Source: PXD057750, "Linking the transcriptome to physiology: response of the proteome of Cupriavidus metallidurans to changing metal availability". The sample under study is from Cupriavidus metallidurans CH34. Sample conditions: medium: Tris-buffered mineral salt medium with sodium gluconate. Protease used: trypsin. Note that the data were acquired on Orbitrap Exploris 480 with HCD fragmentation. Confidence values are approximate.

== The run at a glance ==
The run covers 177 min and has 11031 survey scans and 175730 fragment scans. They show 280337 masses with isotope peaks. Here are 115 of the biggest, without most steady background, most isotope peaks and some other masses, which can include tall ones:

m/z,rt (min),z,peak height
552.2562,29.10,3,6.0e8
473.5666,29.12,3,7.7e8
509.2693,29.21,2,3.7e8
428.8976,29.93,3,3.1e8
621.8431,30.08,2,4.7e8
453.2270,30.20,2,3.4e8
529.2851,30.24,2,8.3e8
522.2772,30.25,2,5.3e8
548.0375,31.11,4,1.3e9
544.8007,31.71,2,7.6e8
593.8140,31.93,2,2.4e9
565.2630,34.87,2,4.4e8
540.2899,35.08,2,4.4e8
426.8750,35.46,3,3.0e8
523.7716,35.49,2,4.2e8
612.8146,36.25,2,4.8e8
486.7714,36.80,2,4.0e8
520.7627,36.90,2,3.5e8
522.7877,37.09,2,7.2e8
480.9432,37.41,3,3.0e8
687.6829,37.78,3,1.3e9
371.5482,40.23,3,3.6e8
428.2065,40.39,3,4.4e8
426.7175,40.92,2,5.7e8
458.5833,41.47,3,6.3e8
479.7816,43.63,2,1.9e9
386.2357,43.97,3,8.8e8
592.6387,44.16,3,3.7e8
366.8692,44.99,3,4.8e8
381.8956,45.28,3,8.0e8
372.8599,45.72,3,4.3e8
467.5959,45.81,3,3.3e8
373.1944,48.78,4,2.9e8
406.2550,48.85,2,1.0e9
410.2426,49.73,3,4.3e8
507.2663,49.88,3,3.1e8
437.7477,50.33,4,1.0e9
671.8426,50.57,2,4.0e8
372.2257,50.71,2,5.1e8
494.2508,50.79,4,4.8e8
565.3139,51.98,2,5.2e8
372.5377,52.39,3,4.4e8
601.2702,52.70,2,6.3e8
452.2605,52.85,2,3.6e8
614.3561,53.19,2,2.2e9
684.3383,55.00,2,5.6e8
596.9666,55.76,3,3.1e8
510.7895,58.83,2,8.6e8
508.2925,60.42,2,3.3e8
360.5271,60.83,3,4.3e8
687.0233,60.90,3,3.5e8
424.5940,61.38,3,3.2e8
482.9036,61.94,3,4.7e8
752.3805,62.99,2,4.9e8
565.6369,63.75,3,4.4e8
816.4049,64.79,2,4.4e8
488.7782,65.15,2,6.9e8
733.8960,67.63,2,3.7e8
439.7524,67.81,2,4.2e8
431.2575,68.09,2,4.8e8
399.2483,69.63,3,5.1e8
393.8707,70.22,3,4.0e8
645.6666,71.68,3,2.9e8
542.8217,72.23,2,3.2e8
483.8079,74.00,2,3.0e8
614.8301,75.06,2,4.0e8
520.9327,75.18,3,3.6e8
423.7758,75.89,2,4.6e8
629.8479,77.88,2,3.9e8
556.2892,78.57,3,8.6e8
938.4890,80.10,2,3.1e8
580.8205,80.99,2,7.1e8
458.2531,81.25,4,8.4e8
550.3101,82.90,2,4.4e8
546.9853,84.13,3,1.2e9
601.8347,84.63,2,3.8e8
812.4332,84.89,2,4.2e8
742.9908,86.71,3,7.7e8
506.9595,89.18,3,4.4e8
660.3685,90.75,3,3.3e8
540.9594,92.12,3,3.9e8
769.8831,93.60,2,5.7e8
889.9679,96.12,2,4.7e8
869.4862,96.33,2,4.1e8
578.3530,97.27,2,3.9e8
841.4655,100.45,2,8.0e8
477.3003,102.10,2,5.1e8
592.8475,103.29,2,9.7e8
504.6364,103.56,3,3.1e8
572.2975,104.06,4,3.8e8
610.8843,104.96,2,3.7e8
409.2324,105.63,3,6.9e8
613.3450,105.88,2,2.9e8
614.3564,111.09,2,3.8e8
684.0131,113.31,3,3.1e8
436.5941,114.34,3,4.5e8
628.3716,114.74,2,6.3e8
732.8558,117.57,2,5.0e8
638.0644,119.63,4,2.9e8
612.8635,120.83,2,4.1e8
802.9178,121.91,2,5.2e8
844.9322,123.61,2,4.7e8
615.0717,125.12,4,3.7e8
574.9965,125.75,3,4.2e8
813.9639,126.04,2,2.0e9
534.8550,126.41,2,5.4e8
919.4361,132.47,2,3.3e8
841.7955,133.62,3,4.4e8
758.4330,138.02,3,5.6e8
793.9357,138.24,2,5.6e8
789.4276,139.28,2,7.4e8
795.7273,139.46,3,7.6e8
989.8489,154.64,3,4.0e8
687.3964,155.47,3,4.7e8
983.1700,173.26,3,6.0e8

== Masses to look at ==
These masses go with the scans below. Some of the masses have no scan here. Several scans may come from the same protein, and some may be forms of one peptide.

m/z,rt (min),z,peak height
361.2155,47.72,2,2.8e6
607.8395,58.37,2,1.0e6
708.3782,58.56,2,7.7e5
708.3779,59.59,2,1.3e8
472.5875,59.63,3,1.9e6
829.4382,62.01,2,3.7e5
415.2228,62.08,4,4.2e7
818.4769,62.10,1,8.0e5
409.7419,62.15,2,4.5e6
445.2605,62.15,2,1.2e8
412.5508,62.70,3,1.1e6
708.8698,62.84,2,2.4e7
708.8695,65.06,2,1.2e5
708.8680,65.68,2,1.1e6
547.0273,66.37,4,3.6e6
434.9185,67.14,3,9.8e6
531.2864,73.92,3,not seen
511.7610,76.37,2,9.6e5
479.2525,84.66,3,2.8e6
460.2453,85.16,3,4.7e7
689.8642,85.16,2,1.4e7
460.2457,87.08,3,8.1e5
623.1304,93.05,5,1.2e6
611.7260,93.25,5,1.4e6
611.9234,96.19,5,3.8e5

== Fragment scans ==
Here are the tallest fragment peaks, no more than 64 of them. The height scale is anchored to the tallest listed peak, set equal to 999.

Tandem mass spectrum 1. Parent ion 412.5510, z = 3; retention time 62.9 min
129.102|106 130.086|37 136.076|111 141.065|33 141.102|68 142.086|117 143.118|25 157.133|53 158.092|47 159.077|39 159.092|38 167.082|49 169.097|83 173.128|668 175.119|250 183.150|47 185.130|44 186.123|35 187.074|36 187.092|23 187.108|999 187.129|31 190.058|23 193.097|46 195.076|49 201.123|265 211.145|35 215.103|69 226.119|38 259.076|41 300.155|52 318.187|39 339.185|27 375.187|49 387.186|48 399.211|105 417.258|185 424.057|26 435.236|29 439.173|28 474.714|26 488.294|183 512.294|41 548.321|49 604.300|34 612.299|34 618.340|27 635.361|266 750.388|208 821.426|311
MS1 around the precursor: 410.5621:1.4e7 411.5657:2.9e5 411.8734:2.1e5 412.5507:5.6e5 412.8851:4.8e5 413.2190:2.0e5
Identified fragments:
175.119 → y1 +R
417.258 → y3 +GK(+57.02)
488.294 → y4 +A
635.361 → y5 +F
318.187 → y5++
750.388 → y6 +D
821.426 → y7 +A
215.103 → b2 +DV
158.092 → y1-NH3
618.340 → y5-NH3
187.108 → a2
157.133 → int LA-CO
173.128 → int SL-CO
185.130 → int LA
201.123 → int SL
300.155 → int LAD
387.186 → int SLAD
Best hit: DVSLADFAGK(+57.02)R
P(correct): 75%
Runners-up: n/a

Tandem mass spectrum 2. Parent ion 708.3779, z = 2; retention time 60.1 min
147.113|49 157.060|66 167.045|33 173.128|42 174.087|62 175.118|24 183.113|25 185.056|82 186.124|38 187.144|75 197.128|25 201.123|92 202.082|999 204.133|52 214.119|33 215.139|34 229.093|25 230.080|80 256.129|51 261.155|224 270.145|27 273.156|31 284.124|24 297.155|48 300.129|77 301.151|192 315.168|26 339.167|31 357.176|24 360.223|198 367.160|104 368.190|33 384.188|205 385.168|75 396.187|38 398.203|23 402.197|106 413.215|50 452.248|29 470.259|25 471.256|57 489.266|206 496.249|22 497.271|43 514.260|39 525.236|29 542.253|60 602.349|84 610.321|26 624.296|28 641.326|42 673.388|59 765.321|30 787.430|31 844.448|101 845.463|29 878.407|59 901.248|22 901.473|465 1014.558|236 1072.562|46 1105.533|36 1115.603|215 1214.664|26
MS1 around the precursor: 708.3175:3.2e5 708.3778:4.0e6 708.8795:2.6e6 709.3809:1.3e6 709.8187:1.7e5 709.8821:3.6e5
Identified fragments:
147.113 → y1 +K
204.133 → y2 +G
261.155 → y3 +G
360.223 → y4 +V
489.266 → y5 +E
602.349 → y6 +I
673.388 → y7 +A
787.430 → y8 +N
844.448 → y9 +G
901.473 → y10 +G
1014.558 → y11 +L
1115.603 → y12 +T
1214.664 → y13 +V
202.082 → b2 +SN
301.151 → b3 +V
402.197 → b4 +T
186.124 → y2-H2O
471.256 → y5-H2O
185.056 → b2-NH3
284.124 → b3-NH3
384.188 → b4-H2O
385.168 → b4-NH3
497.271 → b5-H2O
174.087 → a2
273.156 → a3
173.128 → int VT-CO
183.113 → int VT-H2O
187.144 → int TL-CO
197.128 → int TL-H2O
201.123 → int VT
214.119 → int NV
215.139 → int TL
229.093 → int GGN
297.155 → int NVT-H2O
300.129 → int GGNA
315.168 → int NVT
Best hit: SNVTLGGNAIEVGGK
P(correct): 99%
Runners-up: n/a

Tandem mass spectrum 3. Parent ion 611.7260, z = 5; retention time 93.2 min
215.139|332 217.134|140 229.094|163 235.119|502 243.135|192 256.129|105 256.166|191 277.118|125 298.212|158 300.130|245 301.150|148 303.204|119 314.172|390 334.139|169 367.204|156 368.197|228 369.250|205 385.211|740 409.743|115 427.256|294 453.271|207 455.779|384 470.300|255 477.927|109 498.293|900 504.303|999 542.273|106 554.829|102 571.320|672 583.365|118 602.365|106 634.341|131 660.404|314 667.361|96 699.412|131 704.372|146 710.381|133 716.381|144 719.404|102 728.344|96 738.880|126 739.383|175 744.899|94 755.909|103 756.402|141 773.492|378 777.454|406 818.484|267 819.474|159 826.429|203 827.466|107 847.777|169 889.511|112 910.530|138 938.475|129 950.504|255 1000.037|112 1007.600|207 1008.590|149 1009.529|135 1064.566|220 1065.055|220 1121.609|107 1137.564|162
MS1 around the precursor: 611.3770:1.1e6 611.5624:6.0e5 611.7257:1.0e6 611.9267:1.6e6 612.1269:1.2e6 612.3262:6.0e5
Identified fragments:
303.204 → y3 +VGK
818.484 → y8
409.743 → y8++
889.511 → y9 +A
755.909 → y15++
950.504 → y19++
1000.037 → y20++ +V
1064.566 → y21++ +E
301.150 → b3 +SNV
Best hit: SNVTLGGNAIEVGGKFPHSGDKAPAFSLVGK
P(correct): 90%
Runners-up: n/a

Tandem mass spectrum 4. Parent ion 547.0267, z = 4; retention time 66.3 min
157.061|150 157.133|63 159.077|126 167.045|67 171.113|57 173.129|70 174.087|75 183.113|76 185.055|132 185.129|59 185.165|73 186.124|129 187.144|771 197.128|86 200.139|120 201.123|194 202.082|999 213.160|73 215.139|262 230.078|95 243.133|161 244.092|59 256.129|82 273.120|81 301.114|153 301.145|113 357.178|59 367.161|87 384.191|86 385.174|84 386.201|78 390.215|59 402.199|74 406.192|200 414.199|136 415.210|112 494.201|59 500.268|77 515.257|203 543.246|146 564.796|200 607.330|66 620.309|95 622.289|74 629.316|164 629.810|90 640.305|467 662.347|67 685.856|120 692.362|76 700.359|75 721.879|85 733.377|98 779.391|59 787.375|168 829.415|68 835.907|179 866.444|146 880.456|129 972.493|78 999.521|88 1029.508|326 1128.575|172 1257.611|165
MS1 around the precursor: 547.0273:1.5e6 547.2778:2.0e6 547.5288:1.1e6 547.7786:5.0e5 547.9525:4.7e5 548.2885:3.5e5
Relative to scan 2, this peptide measures about 769.34 Da heavier. The peaks in common include scan 2's b2, b3 and b4.
Identified fragments:
406.192 → y4
543.246 → y5 +H
640.305 → y6 +P
787.375 → y7 +F
972.493 → y9 +GK
1029.508 → y10 +G
515.257 → y10++
1128.575 → y11 +V
564.796 → y11++
1257.611 → y12 +E
685.856 → y13++ +I
835.907 → y17++
202.082 → b2 +SN
301.145 → b3 +V
402.199 → b4 +T
629.316 → b7 +LGG
622.289 → y6-H2O
620.309 → y12-H2O++
185.055 → b2-NH3
384.191 → b4-H2O
385.174 → b4-NH3
174.087 → a2
157.133 → int AI-CO
171.113 → int LG
173.129 → int VT-CO
183.113 → int VT-H2O
185.129 → int AI
186.124 → int GK
187.144 → int TL-CO
197.128 → int TL-H2O
201.123 → int VT
215.139 → int TL
230.078 → int GGN(+0.98)
243.133 → int IE
244.092 → int GN(+0.98)A
301.114 → int GGN(+0.98)A
357.178 → int GN(+0.98)AI
390.215 → int GGKF
494.201 → int PHSGD
Best hit: SNVTLGGN(+0.98)AIEVGGKFPHSGDK
P(correct): 75%
Runners-up: n/a

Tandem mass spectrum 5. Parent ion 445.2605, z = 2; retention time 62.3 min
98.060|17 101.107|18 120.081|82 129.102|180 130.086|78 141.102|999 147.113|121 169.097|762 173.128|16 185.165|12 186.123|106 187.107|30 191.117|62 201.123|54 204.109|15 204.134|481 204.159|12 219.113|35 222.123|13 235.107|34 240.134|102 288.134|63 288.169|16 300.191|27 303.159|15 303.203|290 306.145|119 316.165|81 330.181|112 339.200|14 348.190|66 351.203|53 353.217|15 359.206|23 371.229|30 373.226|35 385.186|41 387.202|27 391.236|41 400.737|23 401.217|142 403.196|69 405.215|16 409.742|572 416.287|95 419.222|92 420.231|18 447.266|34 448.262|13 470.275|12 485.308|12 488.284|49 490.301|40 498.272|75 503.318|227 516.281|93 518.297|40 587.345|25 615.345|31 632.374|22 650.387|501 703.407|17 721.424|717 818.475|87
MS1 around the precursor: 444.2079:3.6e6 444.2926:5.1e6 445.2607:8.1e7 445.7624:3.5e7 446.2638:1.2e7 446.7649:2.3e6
Relative to scan 3, this peptide measures about 2165.09 Da lighter. Recurring here: scan 3's y3, y8 and y8++.
Identified fragments:
147.113 → y1 +K
204.134 → y2 +G
303.203 → y3 +V
416.287 → y4 +L
503.318 → y5 +S
650.387 → y6 +F
721.424 → y7 +A
818.475 → y8 +P
409.742 → y8++
169.097 → b2 +AP
240.134 → b3 +A
387.202 → b4 +F
129.102 → y1-H2O
130.086 → y1-NH3
186.123 → y2-H2O
187.107 → y2-NH3
485.308 → y5-H2O
632.374 → y6-H2O
703.407 → y7-H2O
400.737 → y8-H2O++
222.123 → b3-H2O
141.102 → a2
359.206 → a4
173.128 → int SL-CO
191.117 → int AF-CO
201.123 → int SL
219.113 → int AF
235.107 → int FS
288.134 → int AFS-H2O
300.191 → int SLV
306.145 → int AFS
316.165 → int PAF
330.181 → int FSL-H2O
348.190 → int FSL
403.196 → int PAFS
516.281 → int PAFSL
615.345 → int PAFSLV
101.107 → K immonium
120.081 → F immonium
Best hit: APAFSLVGK
P(correct): 99%
Runners-up: n/a

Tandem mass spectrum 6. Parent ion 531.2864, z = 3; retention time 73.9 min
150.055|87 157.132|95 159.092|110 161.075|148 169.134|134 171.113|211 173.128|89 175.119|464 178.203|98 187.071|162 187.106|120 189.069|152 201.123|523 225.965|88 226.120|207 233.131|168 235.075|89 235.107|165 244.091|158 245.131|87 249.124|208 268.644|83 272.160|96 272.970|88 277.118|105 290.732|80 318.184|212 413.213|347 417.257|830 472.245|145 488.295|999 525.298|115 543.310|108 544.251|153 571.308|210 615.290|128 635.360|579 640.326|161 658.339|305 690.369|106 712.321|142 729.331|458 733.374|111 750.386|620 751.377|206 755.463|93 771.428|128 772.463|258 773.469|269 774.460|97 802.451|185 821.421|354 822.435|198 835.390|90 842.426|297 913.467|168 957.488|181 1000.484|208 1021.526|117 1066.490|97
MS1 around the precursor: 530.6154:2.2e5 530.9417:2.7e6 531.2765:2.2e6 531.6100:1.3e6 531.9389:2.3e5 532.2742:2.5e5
Identified fragments:
175.119 → y1 +R
417.257 → y3 +GK(+57.02)
488.295 → y4 +A
635.360 → y5 +F
318.184 → y5++
750.386 → y6 +D
821.421 → y7 +A
1021.526 → y9 +SL
472.245 → b4
571.308 → b5 +V
658.339 → b6 +S
771.428 → b7 +L
957.488 → b9 +AD
640.326 → b6-H2O
413.213 → b8-NH3++
201.123 → a2
543.310 → a5
187.071 → int AD
187.106 → int VS
272.160 → int SLA
Best hit: DLKDVSLADFAGK(+57.02)R
P(correct): 75%
Runners-up: n/a

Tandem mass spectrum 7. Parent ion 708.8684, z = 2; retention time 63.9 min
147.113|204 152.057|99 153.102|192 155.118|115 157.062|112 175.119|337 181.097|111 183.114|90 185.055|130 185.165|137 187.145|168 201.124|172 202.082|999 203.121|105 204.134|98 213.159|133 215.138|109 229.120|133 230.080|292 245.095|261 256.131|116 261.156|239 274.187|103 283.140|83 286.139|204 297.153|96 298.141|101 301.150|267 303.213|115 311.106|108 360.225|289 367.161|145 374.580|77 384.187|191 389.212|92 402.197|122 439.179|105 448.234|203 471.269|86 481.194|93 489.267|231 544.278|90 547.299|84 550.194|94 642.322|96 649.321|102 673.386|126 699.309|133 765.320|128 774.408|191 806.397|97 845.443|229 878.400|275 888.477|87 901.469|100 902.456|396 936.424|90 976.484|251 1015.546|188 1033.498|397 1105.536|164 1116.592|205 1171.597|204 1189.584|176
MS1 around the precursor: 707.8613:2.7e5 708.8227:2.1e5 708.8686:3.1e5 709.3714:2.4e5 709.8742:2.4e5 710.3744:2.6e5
Against scan 2, the neutral mass is about 0.98 Da heavier. Shared peaks include that scan's b3, b4, y1, y2, y3, y4, y5 and y7. Moved by the same mass: that scan's y9 to 845.443, y10 to 902.456, y11 to 1015.546, y12 to 1116.592.
Identified fragments:
147.113 → y1 +K
204.134 → y2 +G
261.156 → y3 +G
360.225 → y4 +V
489.267 → y5 +E
673.386 → y7 +AI
845.443 → y9 +GN(+0.98)
902.456 → y10 +G
1015.546 → y11 +L
1116.592 → y12 +T
202.082 → b2 +SN
301.150 → b3 +V
402.197 → b4 +T
185.055 → b2-NH3
283.140 → b3-H2O
384.187 → b4-H2O
286.139 → int EVG
Best hit: SNVTLGGN(+0.98)AIEVGGK
P(correct): 98%
Runners-up: n/a

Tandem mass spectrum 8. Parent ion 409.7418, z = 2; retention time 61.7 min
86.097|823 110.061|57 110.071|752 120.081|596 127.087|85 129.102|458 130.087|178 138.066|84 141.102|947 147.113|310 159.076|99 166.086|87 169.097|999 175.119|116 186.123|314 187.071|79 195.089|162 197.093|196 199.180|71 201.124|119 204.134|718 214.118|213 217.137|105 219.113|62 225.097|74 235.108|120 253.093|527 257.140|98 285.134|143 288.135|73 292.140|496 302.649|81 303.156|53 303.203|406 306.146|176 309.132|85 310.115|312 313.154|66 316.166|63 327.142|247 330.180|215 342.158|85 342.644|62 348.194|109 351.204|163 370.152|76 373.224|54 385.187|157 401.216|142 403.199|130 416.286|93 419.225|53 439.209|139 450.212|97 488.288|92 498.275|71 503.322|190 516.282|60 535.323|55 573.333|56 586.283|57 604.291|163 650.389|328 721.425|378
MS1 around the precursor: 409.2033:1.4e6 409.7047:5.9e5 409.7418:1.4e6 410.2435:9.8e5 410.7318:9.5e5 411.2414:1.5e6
Compared with scan 5, this peptide measures about 71.04 Da lighter. The two peak together, so the shorter may have broken off the longer in the ion source. Recurring here: scan 5's y1, y2, y3, y4, y5, y6 and y7. Shifted by that mass: that scan's b3 to 169.097 (b2 here), b4 to 316.166 (b3 here).
Identified fragments:
147.113 → y1 +K
204.134 → y2 +G
303.203 → y3 +V
416.286 → y4 +L
503.322 → y5 +S
650.389 → y6 +F
721.425 → y7 +A
169.097 → b2 +PA
316.166 → b3 +F
403.199 → b4 +S
516.282 → b5 +L
129.102 → y1-H2O
130.087 → y1-NH3
186.123 → y2-H2O
385.187 → b4-H2O
498.275 → b5-H2O
141.102 → a2
488.288 → a5
201.124 → int SL
219.113 → int AF
235.108 → int FS
288.135 → int AFS-H2O
306.146 → int AFS
330.180 → int FSL-H2O
348.194 → int FSL
86.097 → L/I immonium
120.081 → F immonium
Best hit: PAFSLVGK
P(correct): 99%
Runners-up: n/a

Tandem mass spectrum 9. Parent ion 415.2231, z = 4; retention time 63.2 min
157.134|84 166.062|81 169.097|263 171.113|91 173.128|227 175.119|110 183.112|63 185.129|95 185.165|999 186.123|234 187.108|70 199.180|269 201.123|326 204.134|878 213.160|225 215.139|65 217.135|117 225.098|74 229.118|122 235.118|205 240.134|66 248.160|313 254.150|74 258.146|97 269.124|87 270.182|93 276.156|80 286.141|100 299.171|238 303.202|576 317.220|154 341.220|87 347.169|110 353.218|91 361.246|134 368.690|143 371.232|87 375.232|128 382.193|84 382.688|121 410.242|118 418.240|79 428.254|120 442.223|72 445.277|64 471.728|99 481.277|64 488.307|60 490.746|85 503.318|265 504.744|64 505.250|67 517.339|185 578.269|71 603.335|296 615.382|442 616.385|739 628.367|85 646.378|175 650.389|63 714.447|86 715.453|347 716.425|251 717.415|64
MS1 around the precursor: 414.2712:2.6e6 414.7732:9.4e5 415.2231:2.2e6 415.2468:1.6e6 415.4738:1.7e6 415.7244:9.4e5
Against scan 5, this peptide measures about 768.36 Da heavier. The peaks in common include that scan's y2, y3, y5 and y6.
Identified fragments:
204.134 → y2 +GK
303.202 → y3 +V
503.318 → y5 +SL
650.389 → y6 +F
504.744 → b10++
186.123 → y2-H2O
187.108 → y2-NH3
217.135 → a2
505.250 → b10++ isotope
Best hit: FPHSGDKAPAFSLVGK
P(correct): 90%
Runners-up: n/a
Further peaks fit a co-eluting peptide: IVGLQLGK, 2+, precursor 414.27. Ions: b2 213.160, b3 270.182, y3 317.220, y4 445.277, y6 615.382, y7 714.447

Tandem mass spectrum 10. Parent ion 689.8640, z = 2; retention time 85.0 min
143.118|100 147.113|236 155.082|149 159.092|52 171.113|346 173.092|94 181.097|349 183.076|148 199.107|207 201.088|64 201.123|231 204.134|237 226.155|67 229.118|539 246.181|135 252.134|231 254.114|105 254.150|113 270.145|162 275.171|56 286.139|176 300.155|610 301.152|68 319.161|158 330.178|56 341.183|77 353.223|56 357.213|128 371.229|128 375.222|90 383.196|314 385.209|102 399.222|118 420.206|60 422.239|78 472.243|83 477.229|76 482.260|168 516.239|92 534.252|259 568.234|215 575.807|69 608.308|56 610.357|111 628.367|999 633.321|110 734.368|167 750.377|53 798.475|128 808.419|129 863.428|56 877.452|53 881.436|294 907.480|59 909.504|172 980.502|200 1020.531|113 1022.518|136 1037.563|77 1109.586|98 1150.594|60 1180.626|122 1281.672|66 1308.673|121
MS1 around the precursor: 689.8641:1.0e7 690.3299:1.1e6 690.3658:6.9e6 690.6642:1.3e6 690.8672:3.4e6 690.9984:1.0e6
Identified fragments:
147.113 → y1 +K
204.134 → y2 +G
275.171 → y3 +A
422.239 → y4 +F
608.308 → y6 +AD
808.419 → y8 +SL
907.480 → y9 +V
1022.518 → y10 +D
575.807 → y11++ +K
229.118 → b2 +DL
357.213 → b3 +K
472.243 → b4 +D
201.123 → a2
300.155 → int LAD
371.229 → int VSLA
Best hit: DLKDVSLADFAGK
P(correct): 99%
Runners-up: n/a

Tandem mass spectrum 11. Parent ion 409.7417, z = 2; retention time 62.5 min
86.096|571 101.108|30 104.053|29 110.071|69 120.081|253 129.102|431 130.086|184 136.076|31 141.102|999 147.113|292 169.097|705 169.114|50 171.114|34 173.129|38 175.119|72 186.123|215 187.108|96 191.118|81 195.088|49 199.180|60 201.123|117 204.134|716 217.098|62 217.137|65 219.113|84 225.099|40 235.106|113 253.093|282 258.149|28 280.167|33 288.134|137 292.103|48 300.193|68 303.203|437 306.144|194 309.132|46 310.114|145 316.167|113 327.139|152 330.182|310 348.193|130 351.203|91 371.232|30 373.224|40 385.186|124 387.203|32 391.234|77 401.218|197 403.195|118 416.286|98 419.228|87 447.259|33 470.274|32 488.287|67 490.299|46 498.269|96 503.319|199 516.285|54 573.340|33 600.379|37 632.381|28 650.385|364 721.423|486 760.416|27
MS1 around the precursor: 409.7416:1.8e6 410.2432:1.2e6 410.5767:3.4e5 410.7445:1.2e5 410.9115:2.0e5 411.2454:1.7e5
The same precursor as scan 8. The peaks in common include scan 8's b5, y1, y2, y3, y4, y5, y6 and y7.
Identified fragments:
147.113 → y1 +K
204.134 → y2 +G
303.203 → y3 +V
416.286 → y4 +L
503.319 → y5 +S
650.385 → y6 +F
721.423 → y7 +A
169.097 → b2 +PA
316.167 → b3 +F
403.195 → b4 +S
516.285 → b5 +L
129.102 → y1-H2O
130.086 → y1-NH3
186.123 → y2-H2O
187.108 → y2-NH3
632.381 → y6-H2O
385.186 → b4-H2O
498.269 → b5-H2O
141.102 → a2
488.287 → a5
173.129 → int SL-CO
191.118 → int AF-CO
201.123 → int SL
217.098 → int FS-H2O
219.113 → int AF
235.106 → int FS
288.134 → int AFS-H2O
300.193 → int SLV
306.144 → int AFS
330.182 → int FSL-H2O
348.193 → int FSL
419.228 → int AFSL
447.259 → int FSLV
86.096 → L/I immonium
101.108 → K immonium
120.081 → F immonium
Best hit: PAFSLVGK
P(correct): 99%
Runners-up: n/a

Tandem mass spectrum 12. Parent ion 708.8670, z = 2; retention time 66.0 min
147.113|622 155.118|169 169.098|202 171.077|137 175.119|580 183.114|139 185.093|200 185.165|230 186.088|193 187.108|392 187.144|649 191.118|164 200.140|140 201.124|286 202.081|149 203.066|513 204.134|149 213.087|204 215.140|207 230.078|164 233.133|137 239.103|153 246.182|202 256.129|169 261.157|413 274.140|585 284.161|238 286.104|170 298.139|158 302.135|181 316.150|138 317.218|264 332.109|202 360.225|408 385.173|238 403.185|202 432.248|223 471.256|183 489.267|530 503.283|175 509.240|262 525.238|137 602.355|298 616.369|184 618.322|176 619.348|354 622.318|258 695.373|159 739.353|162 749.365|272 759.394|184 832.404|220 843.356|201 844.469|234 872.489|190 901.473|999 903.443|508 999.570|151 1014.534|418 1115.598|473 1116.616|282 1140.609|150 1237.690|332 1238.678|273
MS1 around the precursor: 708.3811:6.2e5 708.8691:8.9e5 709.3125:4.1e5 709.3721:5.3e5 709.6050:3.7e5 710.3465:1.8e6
The same precursor as scan 7, but 2 min later. A modification may sit on another residue here, which would move the fragments between the two sites. Shared peaks include that scan's y1, y2, y3, y4 and y5.
Identified fragments:
147.113 → y1 +K
204.134 → y2 +G
261.157 → y3 +G
360.225 → y4 +V
489.267 → y5 +E
602.355 → y6 +I
844.469 → y9 +GNA
901.473 → y10 +G
1115.598 → y12 +TL
203.066 → b2 +SN(+0.98)
302.135 → b3 +V
403.185 → b4 +T
187.108 → y2-NH3
471.256 → y5-H2O
385.173 → b4-H2O
274.140 → a3
298.139 → int N(+0.98)VT-H2O
316.150 → int N(+0.98)VT
Best hit: SN(+0.98)VTLGGNAIEVGGK
P(correct): 98%
Runners-up: n/a

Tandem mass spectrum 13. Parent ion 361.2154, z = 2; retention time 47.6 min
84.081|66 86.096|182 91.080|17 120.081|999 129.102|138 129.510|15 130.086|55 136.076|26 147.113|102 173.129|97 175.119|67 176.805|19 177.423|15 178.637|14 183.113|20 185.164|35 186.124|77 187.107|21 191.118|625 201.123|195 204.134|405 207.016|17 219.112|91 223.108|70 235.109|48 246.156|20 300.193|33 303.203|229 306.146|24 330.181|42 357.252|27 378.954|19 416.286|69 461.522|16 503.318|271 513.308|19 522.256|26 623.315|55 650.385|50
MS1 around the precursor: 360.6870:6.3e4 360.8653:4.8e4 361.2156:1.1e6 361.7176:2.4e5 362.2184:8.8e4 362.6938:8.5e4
Against scan 11, this peptide measures about 97.05 Da lighter. Shared peaks include that scan's y1, y2, y3, y4, y5 and y6. Shifted by that mass: scan 11's b3 to 219.112 (b2 here), b4 to 306.146 (b3 here).
Identified fragments:
147.113 → y1 +K
204.134 → y2 +G
303.203 → y3 +V
416.286 → y4 +L
503.318 → y5 +S
650.385 → y6 +F
219.112 → b2 +AF
306.146 → b3 +S
129.102 → y1-H2O
130.086 → y1-NH3
186.124 → y2-H2O
187.107 → y2-NH3
191.118 → a2
173.129 → int SL-CO
183.113 → int SL-H2O
201.123 → int SL
235.109 → int FS
300.193 → int SLV
84.081 → K-NH3 immonium
86.096 → L/I immonium
120.081 → F immonium
Best hit: AFSLVGK
P(correct): 99%
Runners-up: n/a

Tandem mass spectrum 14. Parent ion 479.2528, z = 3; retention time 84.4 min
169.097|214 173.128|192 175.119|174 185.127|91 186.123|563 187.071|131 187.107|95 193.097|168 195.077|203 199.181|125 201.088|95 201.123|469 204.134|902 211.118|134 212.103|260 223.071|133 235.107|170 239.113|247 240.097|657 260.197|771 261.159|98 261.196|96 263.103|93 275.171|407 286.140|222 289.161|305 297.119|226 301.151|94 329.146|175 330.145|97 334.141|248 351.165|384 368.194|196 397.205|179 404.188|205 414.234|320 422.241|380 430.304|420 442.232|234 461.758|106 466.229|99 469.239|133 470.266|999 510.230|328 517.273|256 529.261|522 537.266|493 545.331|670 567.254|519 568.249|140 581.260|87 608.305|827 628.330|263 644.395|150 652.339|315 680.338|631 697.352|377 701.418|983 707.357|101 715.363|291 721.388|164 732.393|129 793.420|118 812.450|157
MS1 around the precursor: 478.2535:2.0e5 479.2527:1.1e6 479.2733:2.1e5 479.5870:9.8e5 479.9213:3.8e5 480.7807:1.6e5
Identified fragments:
204.134 → y2 +GK
275.171 → y3 +A
422.241 → y4 +F
537.266 → y5 +D
608.305 → y6 +A
721.388 → y7 +L
286.140 → b2 +(+57.02)-DL
414.234 → b3 +K
529.261 → b4 +D
628.330 → b5 +V
715.363 → b6 +S
186.123 → y2-H2O
187.107 → y2-NH3
397.205 → b3-NH3
697.352 → b6-H2O
334.141 → int ADF
Best hit: (+57.02)-DLKDVSLADFAGK
P(correct): 35%
Runners-up: DLK(+57.02)DVSLADFAGK (30%); D(+57.02)LKDVSLADFAGK (10%)

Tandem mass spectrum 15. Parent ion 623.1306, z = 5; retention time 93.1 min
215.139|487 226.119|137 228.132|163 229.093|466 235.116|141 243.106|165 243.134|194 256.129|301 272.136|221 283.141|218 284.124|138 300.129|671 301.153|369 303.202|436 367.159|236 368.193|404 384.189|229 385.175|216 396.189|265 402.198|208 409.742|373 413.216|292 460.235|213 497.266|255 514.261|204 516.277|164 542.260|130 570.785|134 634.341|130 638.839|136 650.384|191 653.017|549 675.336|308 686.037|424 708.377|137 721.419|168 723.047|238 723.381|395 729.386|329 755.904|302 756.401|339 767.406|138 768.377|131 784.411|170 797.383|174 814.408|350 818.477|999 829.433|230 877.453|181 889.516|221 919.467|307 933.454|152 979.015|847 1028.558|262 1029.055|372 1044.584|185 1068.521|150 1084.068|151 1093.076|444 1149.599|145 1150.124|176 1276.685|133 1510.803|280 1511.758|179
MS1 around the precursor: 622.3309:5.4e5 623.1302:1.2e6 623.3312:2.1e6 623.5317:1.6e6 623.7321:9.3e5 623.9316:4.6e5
Identified fragments:
303.202 → y3 +VGK
650.384 → y6 +FSL
721.419 → y7 +A
818.477 → y8 +P
409.742 → y8++
889.516 → y9 +A
1276.685 → y13
638.839 → y13++
1510.803 → y15 +PH
755.904 → y15++
829.433 → y16++ +F
979.015 → y19++ +GGK(+57.02)
653.017 → y19+++
1028.558 → y20++ +V
686.037 → y20+++
1093.076 → y21++ +E
1149.599 → y22++ +I
301.153 → b3 +SNV
402.198 → b4 +T
814.408 → b9
1084.068 → y21-H2O++
283.141 → b3-H2O
284.124 → b3-NH3
384.189 → b4-H2O
385.175 → b4-NH3
497.266 → b5-H2O
797.383 → b9-NH3
215.139 → int TL
228.132 → int LGG
229.093 → int GGN
243.134 → int IE
300.129 → int GGNA
516.277 → int PAFSL
756.401 → y15++ isotope
1029.055 → y20++ isotope
Best hit: SNVTLGGNAIEVGGK(+57.02)FPHSGDKAPAFSLVGK
P(correct): 35%
Runners-up: n/a

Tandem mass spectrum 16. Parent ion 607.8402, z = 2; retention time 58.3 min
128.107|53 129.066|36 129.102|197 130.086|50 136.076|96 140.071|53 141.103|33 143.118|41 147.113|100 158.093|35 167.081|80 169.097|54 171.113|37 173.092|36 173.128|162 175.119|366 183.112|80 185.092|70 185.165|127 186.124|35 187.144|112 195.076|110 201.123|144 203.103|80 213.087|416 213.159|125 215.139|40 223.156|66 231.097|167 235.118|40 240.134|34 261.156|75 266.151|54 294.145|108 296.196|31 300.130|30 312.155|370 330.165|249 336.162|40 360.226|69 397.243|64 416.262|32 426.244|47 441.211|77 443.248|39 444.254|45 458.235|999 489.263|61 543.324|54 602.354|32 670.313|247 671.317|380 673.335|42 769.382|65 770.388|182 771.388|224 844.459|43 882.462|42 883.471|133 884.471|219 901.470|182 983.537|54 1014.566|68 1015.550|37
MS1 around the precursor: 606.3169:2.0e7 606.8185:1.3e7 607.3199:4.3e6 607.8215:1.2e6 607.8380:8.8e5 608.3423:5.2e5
Against scan 2, this peptide measures about 201.08 Da lighter. The peaks in common include that scan's y1, y3, y4, y5, y6, y9, y10 and y11. Moved by the same mass: that scan's b4 to 201.123 (b2 here).
Identified fragments:
147.113 → y1 +K
261.156 → y3 +GG
360.226 → y4 +V
489.263 → y5 +E
602.354 → y6 +I
844.459 → y9 +GNA
901.470 → y10 +G
1014.566 → y11 +L
201.123 → b2 +VT
129.102 → y1-H2O
130.086 → y1-NH3
186.124 → y2-H2O
883.471 → y10-H2O
183.112 → b2-H2O
296.196 → b3-H2O
173.128 → a2
Best hit: VTLGGNAIEVGGK
P(correct): 99%
Runners-up: n/a

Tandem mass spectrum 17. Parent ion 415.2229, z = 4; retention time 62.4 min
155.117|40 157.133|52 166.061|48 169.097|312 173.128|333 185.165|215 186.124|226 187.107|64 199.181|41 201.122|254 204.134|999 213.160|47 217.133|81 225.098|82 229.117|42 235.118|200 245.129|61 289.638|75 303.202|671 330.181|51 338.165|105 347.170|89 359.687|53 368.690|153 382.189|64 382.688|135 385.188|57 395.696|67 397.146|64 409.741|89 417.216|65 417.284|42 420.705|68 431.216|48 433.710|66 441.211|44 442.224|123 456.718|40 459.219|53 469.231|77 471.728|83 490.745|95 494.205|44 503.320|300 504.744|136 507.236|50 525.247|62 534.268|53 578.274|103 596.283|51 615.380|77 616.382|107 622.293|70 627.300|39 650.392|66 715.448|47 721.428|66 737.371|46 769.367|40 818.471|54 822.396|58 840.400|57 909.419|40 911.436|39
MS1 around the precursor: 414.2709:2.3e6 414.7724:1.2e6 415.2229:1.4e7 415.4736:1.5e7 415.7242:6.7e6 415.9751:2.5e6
The same precursor as scan 9. The peaks in common include that scan's b10++, y2, y3, y5 and y6.
Identified fragments:
204.134 → y2 +GK
303.202 → y3 +V
503.320 → y5 +SL
650.392 → y6 +F
721.428 → y7 +A
818.471 → y8 +P
409.741 → y8++
245.129 → b2 +FP
382.189 → b3 +H
235.118 → b4++ +S
769.367 → b7 +GDK
385.188 → b7++
840.400 → b8 +A
420.705 → b8++
469.231 → b9++ +P
504.744 → b10++ +A
578.274 → b11++ +F
186.124 → y2-H2O
187.107 → y2-NH3
822.396 → b8-H2O
217.133 → a2
169.097 → int AP
173.128 → int SL-CO
185.165 → int LV-CO
201.122 → int SL
213.160 → int LV
225.098 → int HS
397.146 → int HSGD
622.293 → int PHSGDK
Best hit: FPHSGDKAPAFSLVGK
P(correct): 99%
Runners-up: n/a

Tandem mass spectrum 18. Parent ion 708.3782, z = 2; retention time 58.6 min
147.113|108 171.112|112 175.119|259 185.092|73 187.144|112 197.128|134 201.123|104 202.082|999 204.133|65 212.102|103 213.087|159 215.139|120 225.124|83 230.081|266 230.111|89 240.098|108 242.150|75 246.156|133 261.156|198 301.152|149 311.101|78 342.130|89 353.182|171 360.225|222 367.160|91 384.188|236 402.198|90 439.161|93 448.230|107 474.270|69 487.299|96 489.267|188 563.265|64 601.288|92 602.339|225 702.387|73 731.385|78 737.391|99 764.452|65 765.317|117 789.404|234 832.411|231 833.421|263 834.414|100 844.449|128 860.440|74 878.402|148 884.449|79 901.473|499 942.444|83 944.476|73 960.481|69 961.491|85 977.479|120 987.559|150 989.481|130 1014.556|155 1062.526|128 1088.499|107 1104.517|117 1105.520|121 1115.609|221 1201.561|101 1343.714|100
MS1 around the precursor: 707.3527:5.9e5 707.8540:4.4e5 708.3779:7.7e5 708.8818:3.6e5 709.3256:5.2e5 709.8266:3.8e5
The same precursor as scan 2, but 2 min earlier. Shared peaks include scan 2's y2, y3, y4, y5, y9, y10, y11 and y12.
Identified fragments:
147.113 → y1 +K
204.133 → y2 +G
261.156 → y3 +G
360.225 → y4 +V
489.267 → y5 +E
844.449 → y9
901.473 → y10 +G
1014.556 → y11 +L
1115.609 → y12 +T
202.082 → b2 +SN
301.152 → b3 +V
402.198 → b4 +T
884.449 → y10-NH3
384.188 → b4-H2O
Best hit: SNVTLGGNAIEVGGK
P(correct): 99%
Runners-up: n/a

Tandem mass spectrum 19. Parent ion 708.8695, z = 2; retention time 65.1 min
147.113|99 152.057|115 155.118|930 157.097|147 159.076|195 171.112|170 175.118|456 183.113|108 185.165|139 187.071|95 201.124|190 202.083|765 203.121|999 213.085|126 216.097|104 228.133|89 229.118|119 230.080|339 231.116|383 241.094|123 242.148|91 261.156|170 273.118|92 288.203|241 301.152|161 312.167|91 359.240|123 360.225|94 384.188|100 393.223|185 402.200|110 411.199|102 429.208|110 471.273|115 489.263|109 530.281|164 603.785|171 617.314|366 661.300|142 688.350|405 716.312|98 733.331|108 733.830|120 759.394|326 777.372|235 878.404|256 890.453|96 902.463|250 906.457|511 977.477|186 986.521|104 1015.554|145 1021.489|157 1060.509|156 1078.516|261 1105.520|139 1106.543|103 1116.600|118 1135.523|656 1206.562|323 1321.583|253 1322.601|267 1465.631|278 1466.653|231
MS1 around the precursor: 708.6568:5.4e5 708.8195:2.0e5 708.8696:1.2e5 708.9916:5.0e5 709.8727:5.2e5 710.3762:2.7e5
The same precursor as scan 7. Recurring here: that scan's b4, y1, y3, y4, y5, y10, y11 and y12.
Identified fragments:
147.113 → y1 +K
261.156 → y3 +GG
360.225 → y4 +V
489.263 → y5 +E
902.463 → y10
1015.554 → y11 +L
1116.600 → y12 +T
202.083 → b2 +SN
301.152 → b3 +V
402.200 → b4 +T
384.188 → b4-H2O
Best hit: SNVTLGGN(+0.98)AIEVGGK
P(correct): 85%
Runners-up: n/a

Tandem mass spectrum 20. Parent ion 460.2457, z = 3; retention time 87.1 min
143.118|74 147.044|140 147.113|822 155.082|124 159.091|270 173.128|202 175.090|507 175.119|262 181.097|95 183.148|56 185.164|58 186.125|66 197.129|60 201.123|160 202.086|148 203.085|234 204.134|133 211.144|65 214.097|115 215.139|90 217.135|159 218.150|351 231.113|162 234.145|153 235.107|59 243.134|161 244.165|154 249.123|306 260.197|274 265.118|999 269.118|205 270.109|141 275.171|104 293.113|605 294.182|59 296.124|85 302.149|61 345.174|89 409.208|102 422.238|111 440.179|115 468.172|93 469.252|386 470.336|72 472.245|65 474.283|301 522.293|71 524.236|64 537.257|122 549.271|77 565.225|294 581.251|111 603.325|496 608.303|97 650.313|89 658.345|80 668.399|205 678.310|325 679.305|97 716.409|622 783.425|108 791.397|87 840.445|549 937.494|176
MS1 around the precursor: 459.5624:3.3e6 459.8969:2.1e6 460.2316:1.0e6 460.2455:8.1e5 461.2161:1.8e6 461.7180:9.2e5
The same neutral mass as scan 10, at another charge, but 2 min later. The peaks in common include that scan's b4, y1, y2, y3, y4 and y6.
Identified fragments:
147.113 → y1 +K
204.134 → y2 +G
275.171 → y3 +A
422.238 → y4 +F
537.257 → y5 +D
608.303 → y6 +A
472.245 → b4
658.345 → b6 +VS
186.125 → y2-H2O
791.397 → y8-NH3
201.123 → a2
Best hit: DLKDVSLADFAGK
P(correct): 90%
Runners-up: n/a

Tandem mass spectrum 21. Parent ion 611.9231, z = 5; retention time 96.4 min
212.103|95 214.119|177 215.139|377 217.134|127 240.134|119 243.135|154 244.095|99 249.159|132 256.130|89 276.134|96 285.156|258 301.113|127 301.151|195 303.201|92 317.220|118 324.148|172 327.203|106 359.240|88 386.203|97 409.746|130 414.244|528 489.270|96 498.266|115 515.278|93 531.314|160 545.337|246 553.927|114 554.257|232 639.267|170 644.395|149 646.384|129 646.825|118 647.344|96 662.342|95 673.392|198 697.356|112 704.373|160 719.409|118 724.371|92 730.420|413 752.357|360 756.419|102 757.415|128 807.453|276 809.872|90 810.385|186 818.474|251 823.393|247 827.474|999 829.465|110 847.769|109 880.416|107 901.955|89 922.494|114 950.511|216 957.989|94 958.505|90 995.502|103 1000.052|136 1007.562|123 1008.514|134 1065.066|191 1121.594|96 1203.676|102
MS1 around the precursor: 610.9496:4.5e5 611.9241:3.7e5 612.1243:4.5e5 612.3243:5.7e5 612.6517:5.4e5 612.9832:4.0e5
Relative to scan 3, the neutral mass is about 0.99 Da heavier. Recurring here: that scan's b3, y3, y8, y8++, y19++ and y20++.
Identified fragments:
303.201 → y3 +VGK
818.474 → y8
409.746 → y8++
950.511 → y19++
1000.052 → y20++ +V
847.769 → y26+++
301.151 → b3 +SNV
515.278 → b5 +TL
498.266 → b5-NH3
Best hit: SNVTLGGN(+0.98)AIEVGGKFPHSGDKAPAFSLVGK
P(correct): 50%
Runners-up: n/a

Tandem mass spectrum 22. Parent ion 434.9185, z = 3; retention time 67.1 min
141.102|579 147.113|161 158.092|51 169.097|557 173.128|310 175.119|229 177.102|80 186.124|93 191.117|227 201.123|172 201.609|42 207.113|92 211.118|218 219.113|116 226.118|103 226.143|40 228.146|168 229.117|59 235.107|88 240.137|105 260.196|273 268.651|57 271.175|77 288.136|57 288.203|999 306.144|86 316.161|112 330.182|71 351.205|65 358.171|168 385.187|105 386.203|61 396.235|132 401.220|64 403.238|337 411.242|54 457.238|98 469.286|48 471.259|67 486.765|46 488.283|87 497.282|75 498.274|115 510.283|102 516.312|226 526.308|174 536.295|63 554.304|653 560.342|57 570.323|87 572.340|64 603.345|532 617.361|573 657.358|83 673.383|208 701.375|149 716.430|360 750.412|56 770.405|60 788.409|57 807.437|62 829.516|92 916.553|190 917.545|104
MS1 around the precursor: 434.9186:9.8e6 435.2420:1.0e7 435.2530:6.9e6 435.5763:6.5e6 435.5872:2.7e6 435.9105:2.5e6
Compared with scan 5, the neutral mass is about 413.23 Da heavier. The peaks in common include scan 5's b2, b3 and y1. Shifted by that mass: that scan's y2 to 617.361 (y5 here), y3 to 716.430 (y6 here), y4 to 829.516 (y7 here), y5 to 916.553 (y8 here).
Identified fragments:
147.113 → y1 +K
260.196 → y2 +L
560.342 → y4 +K(+57.02)D
617.361 → y5 +G
716.430 → y6 +V
829.516 → y7 +L
916.553 → y8 +S
411.242 → y11+++ +PAF
169.097 → b2 +AP
240.137 → b3 +A
141.102 → a2
288.136 → int AFS-H2O
306.144 → int AFS
358.171 → int GK(+57.02)D
457.238 → int VGK(+57.02)D
471.259 → int GK(+57.02)DL
Best hit: APAFSLVGK(+57.02)DLK
P(correct): 70%
Runners-up: n/a

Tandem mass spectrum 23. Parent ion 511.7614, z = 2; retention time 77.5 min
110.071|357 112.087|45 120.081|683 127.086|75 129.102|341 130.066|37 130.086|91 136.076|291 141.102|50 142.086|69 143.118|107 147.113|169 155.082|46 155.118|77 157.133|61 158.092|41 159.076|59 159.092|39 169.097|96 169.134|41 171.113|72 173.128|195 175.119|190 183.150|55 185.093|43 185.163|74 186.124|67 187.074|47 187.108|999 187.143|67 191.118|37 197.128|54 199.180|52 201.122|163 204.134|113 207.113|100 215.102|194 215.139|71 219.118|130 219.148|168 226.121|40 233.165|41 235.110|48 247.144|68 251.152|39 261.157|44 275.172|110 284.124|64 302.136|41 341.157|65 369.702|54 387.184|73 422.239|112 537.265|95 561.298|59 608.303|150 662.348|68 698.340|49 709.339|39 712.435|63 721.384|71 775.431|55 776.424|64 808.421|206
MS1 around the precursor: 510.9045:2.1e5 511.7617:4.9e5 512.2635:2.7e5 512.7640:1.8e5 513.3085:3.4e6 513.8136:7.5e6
Compared with scan 10, the neutral mass is about 356.21 Da lighter. Recurring here: that scan's y1, y2, y3, y4, y6 and y8.
Identified fragments:
147.113 → y1 +K
204.134 → y2 +G
275.172 → y3 +A
422.239 → y4 +F
537.265 → y5 +D
608.303 → y6 +A
721.384 → y7 +L
808.421 → y8 +S
215.102 → b2 +DV
302.136 → b3 +S
129.102 → y1-H2O
130.086 → y1-NH3
186.124 → y2-H2O
284.124 → b3-H2O
187.108 → a2
173.128 → int SL-CO
201.122 → int SL
387.184 → int SLAD
120.081 → F immonium
Best hit: DVSLADFAGK
P(correct): 99%
Runners-up: n/a

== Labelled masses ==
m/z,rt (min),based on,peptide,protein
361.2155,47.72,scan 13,AFSLVGK,tpx
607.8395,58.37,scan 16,VTLGGNAIEVGGK,tpx
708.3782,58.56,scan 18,SNVTLGGNAIEVGGK,tpx
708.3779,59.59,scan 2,SNVTLGGNAIEVGGK,tpx
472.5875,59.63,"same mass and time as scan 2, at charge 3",SNVTLGGNAIEVGGK,tpx
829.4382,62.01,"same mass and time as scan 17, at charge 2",FPHSGDKAPAFSLVGK,tpx
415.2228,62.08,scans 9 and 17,FPHSGDKAPAFSLVGK,tpx
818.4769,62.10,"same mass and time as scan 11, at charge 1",PAFSLVGK,tpx
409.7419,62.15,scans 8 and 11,PAFSLVGK,tpx
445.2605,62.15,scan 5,APAFSLVGK,tpx
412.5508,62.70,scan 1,DVSLADFAGK(+57.02)R (uncertain),"tpx, if the peptide is right"
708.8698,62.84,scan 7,SNVTLGGN(+0.98)AIEVGGK,tpx
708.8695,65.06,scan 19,SNVTLGGN(+0.98)AIEVGGK,tpx
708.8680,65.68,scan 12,SN(+0.98)VTLGGNAIEVGGK,tpx
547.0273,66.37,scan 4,SNVTLGGN(+0.98)AIEVGGKFPHSGDK (uncertain),"tpx, if the peptide is right"
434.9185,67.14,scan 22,APAFSLVGK(+57.02)DLK (uncertain),"tpx, if the peptide is right"
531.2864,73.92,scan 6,DLKDVSLADFAGK(+57.02)R (uncertain),"tpx, if the peptide is right"
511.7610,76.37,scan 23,DVSLADFAGK,tpx
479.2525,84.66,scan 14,(+57.02)-DLKDVSLADFAGK (only a guess),"tpx, if the peptide is right"
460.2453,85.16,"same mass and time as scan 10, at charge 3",DLKDVSLADFAGK,tpx
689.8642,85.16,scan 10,DLKDVSLADFAGK,tpx
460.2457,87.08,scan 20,DLKDVSLADFAGK,tpx
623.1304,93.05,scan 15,SNVTLGGNAIEVGGK(+57.02)FPHSGDKAPAFSLVGK (only a guess),"tpx, if the peptide is right"
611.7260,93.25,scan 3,SNVTLGGNAIEVGGKFPHSGDKAPAFSLVGK,tpx
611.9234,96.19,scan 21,SNVTLGGN(+0.98)AIEVGGKFPHSGDKAPAFSLVGK (uncertain),"tpx, if the peptide is right"

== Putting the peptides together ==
- Scans 2, 3, 5, 7, 8, 9, 10, 11, 12, 13, 16, 17, 18, 19, 20 and 23: 9 peptides of Thiol peroxidase (tpx, Q1LIT6). These scans cover residues 2-45 of its 166 residues. Scans 1, 4, 6, 14, 15, 21 and 22 may belong here too.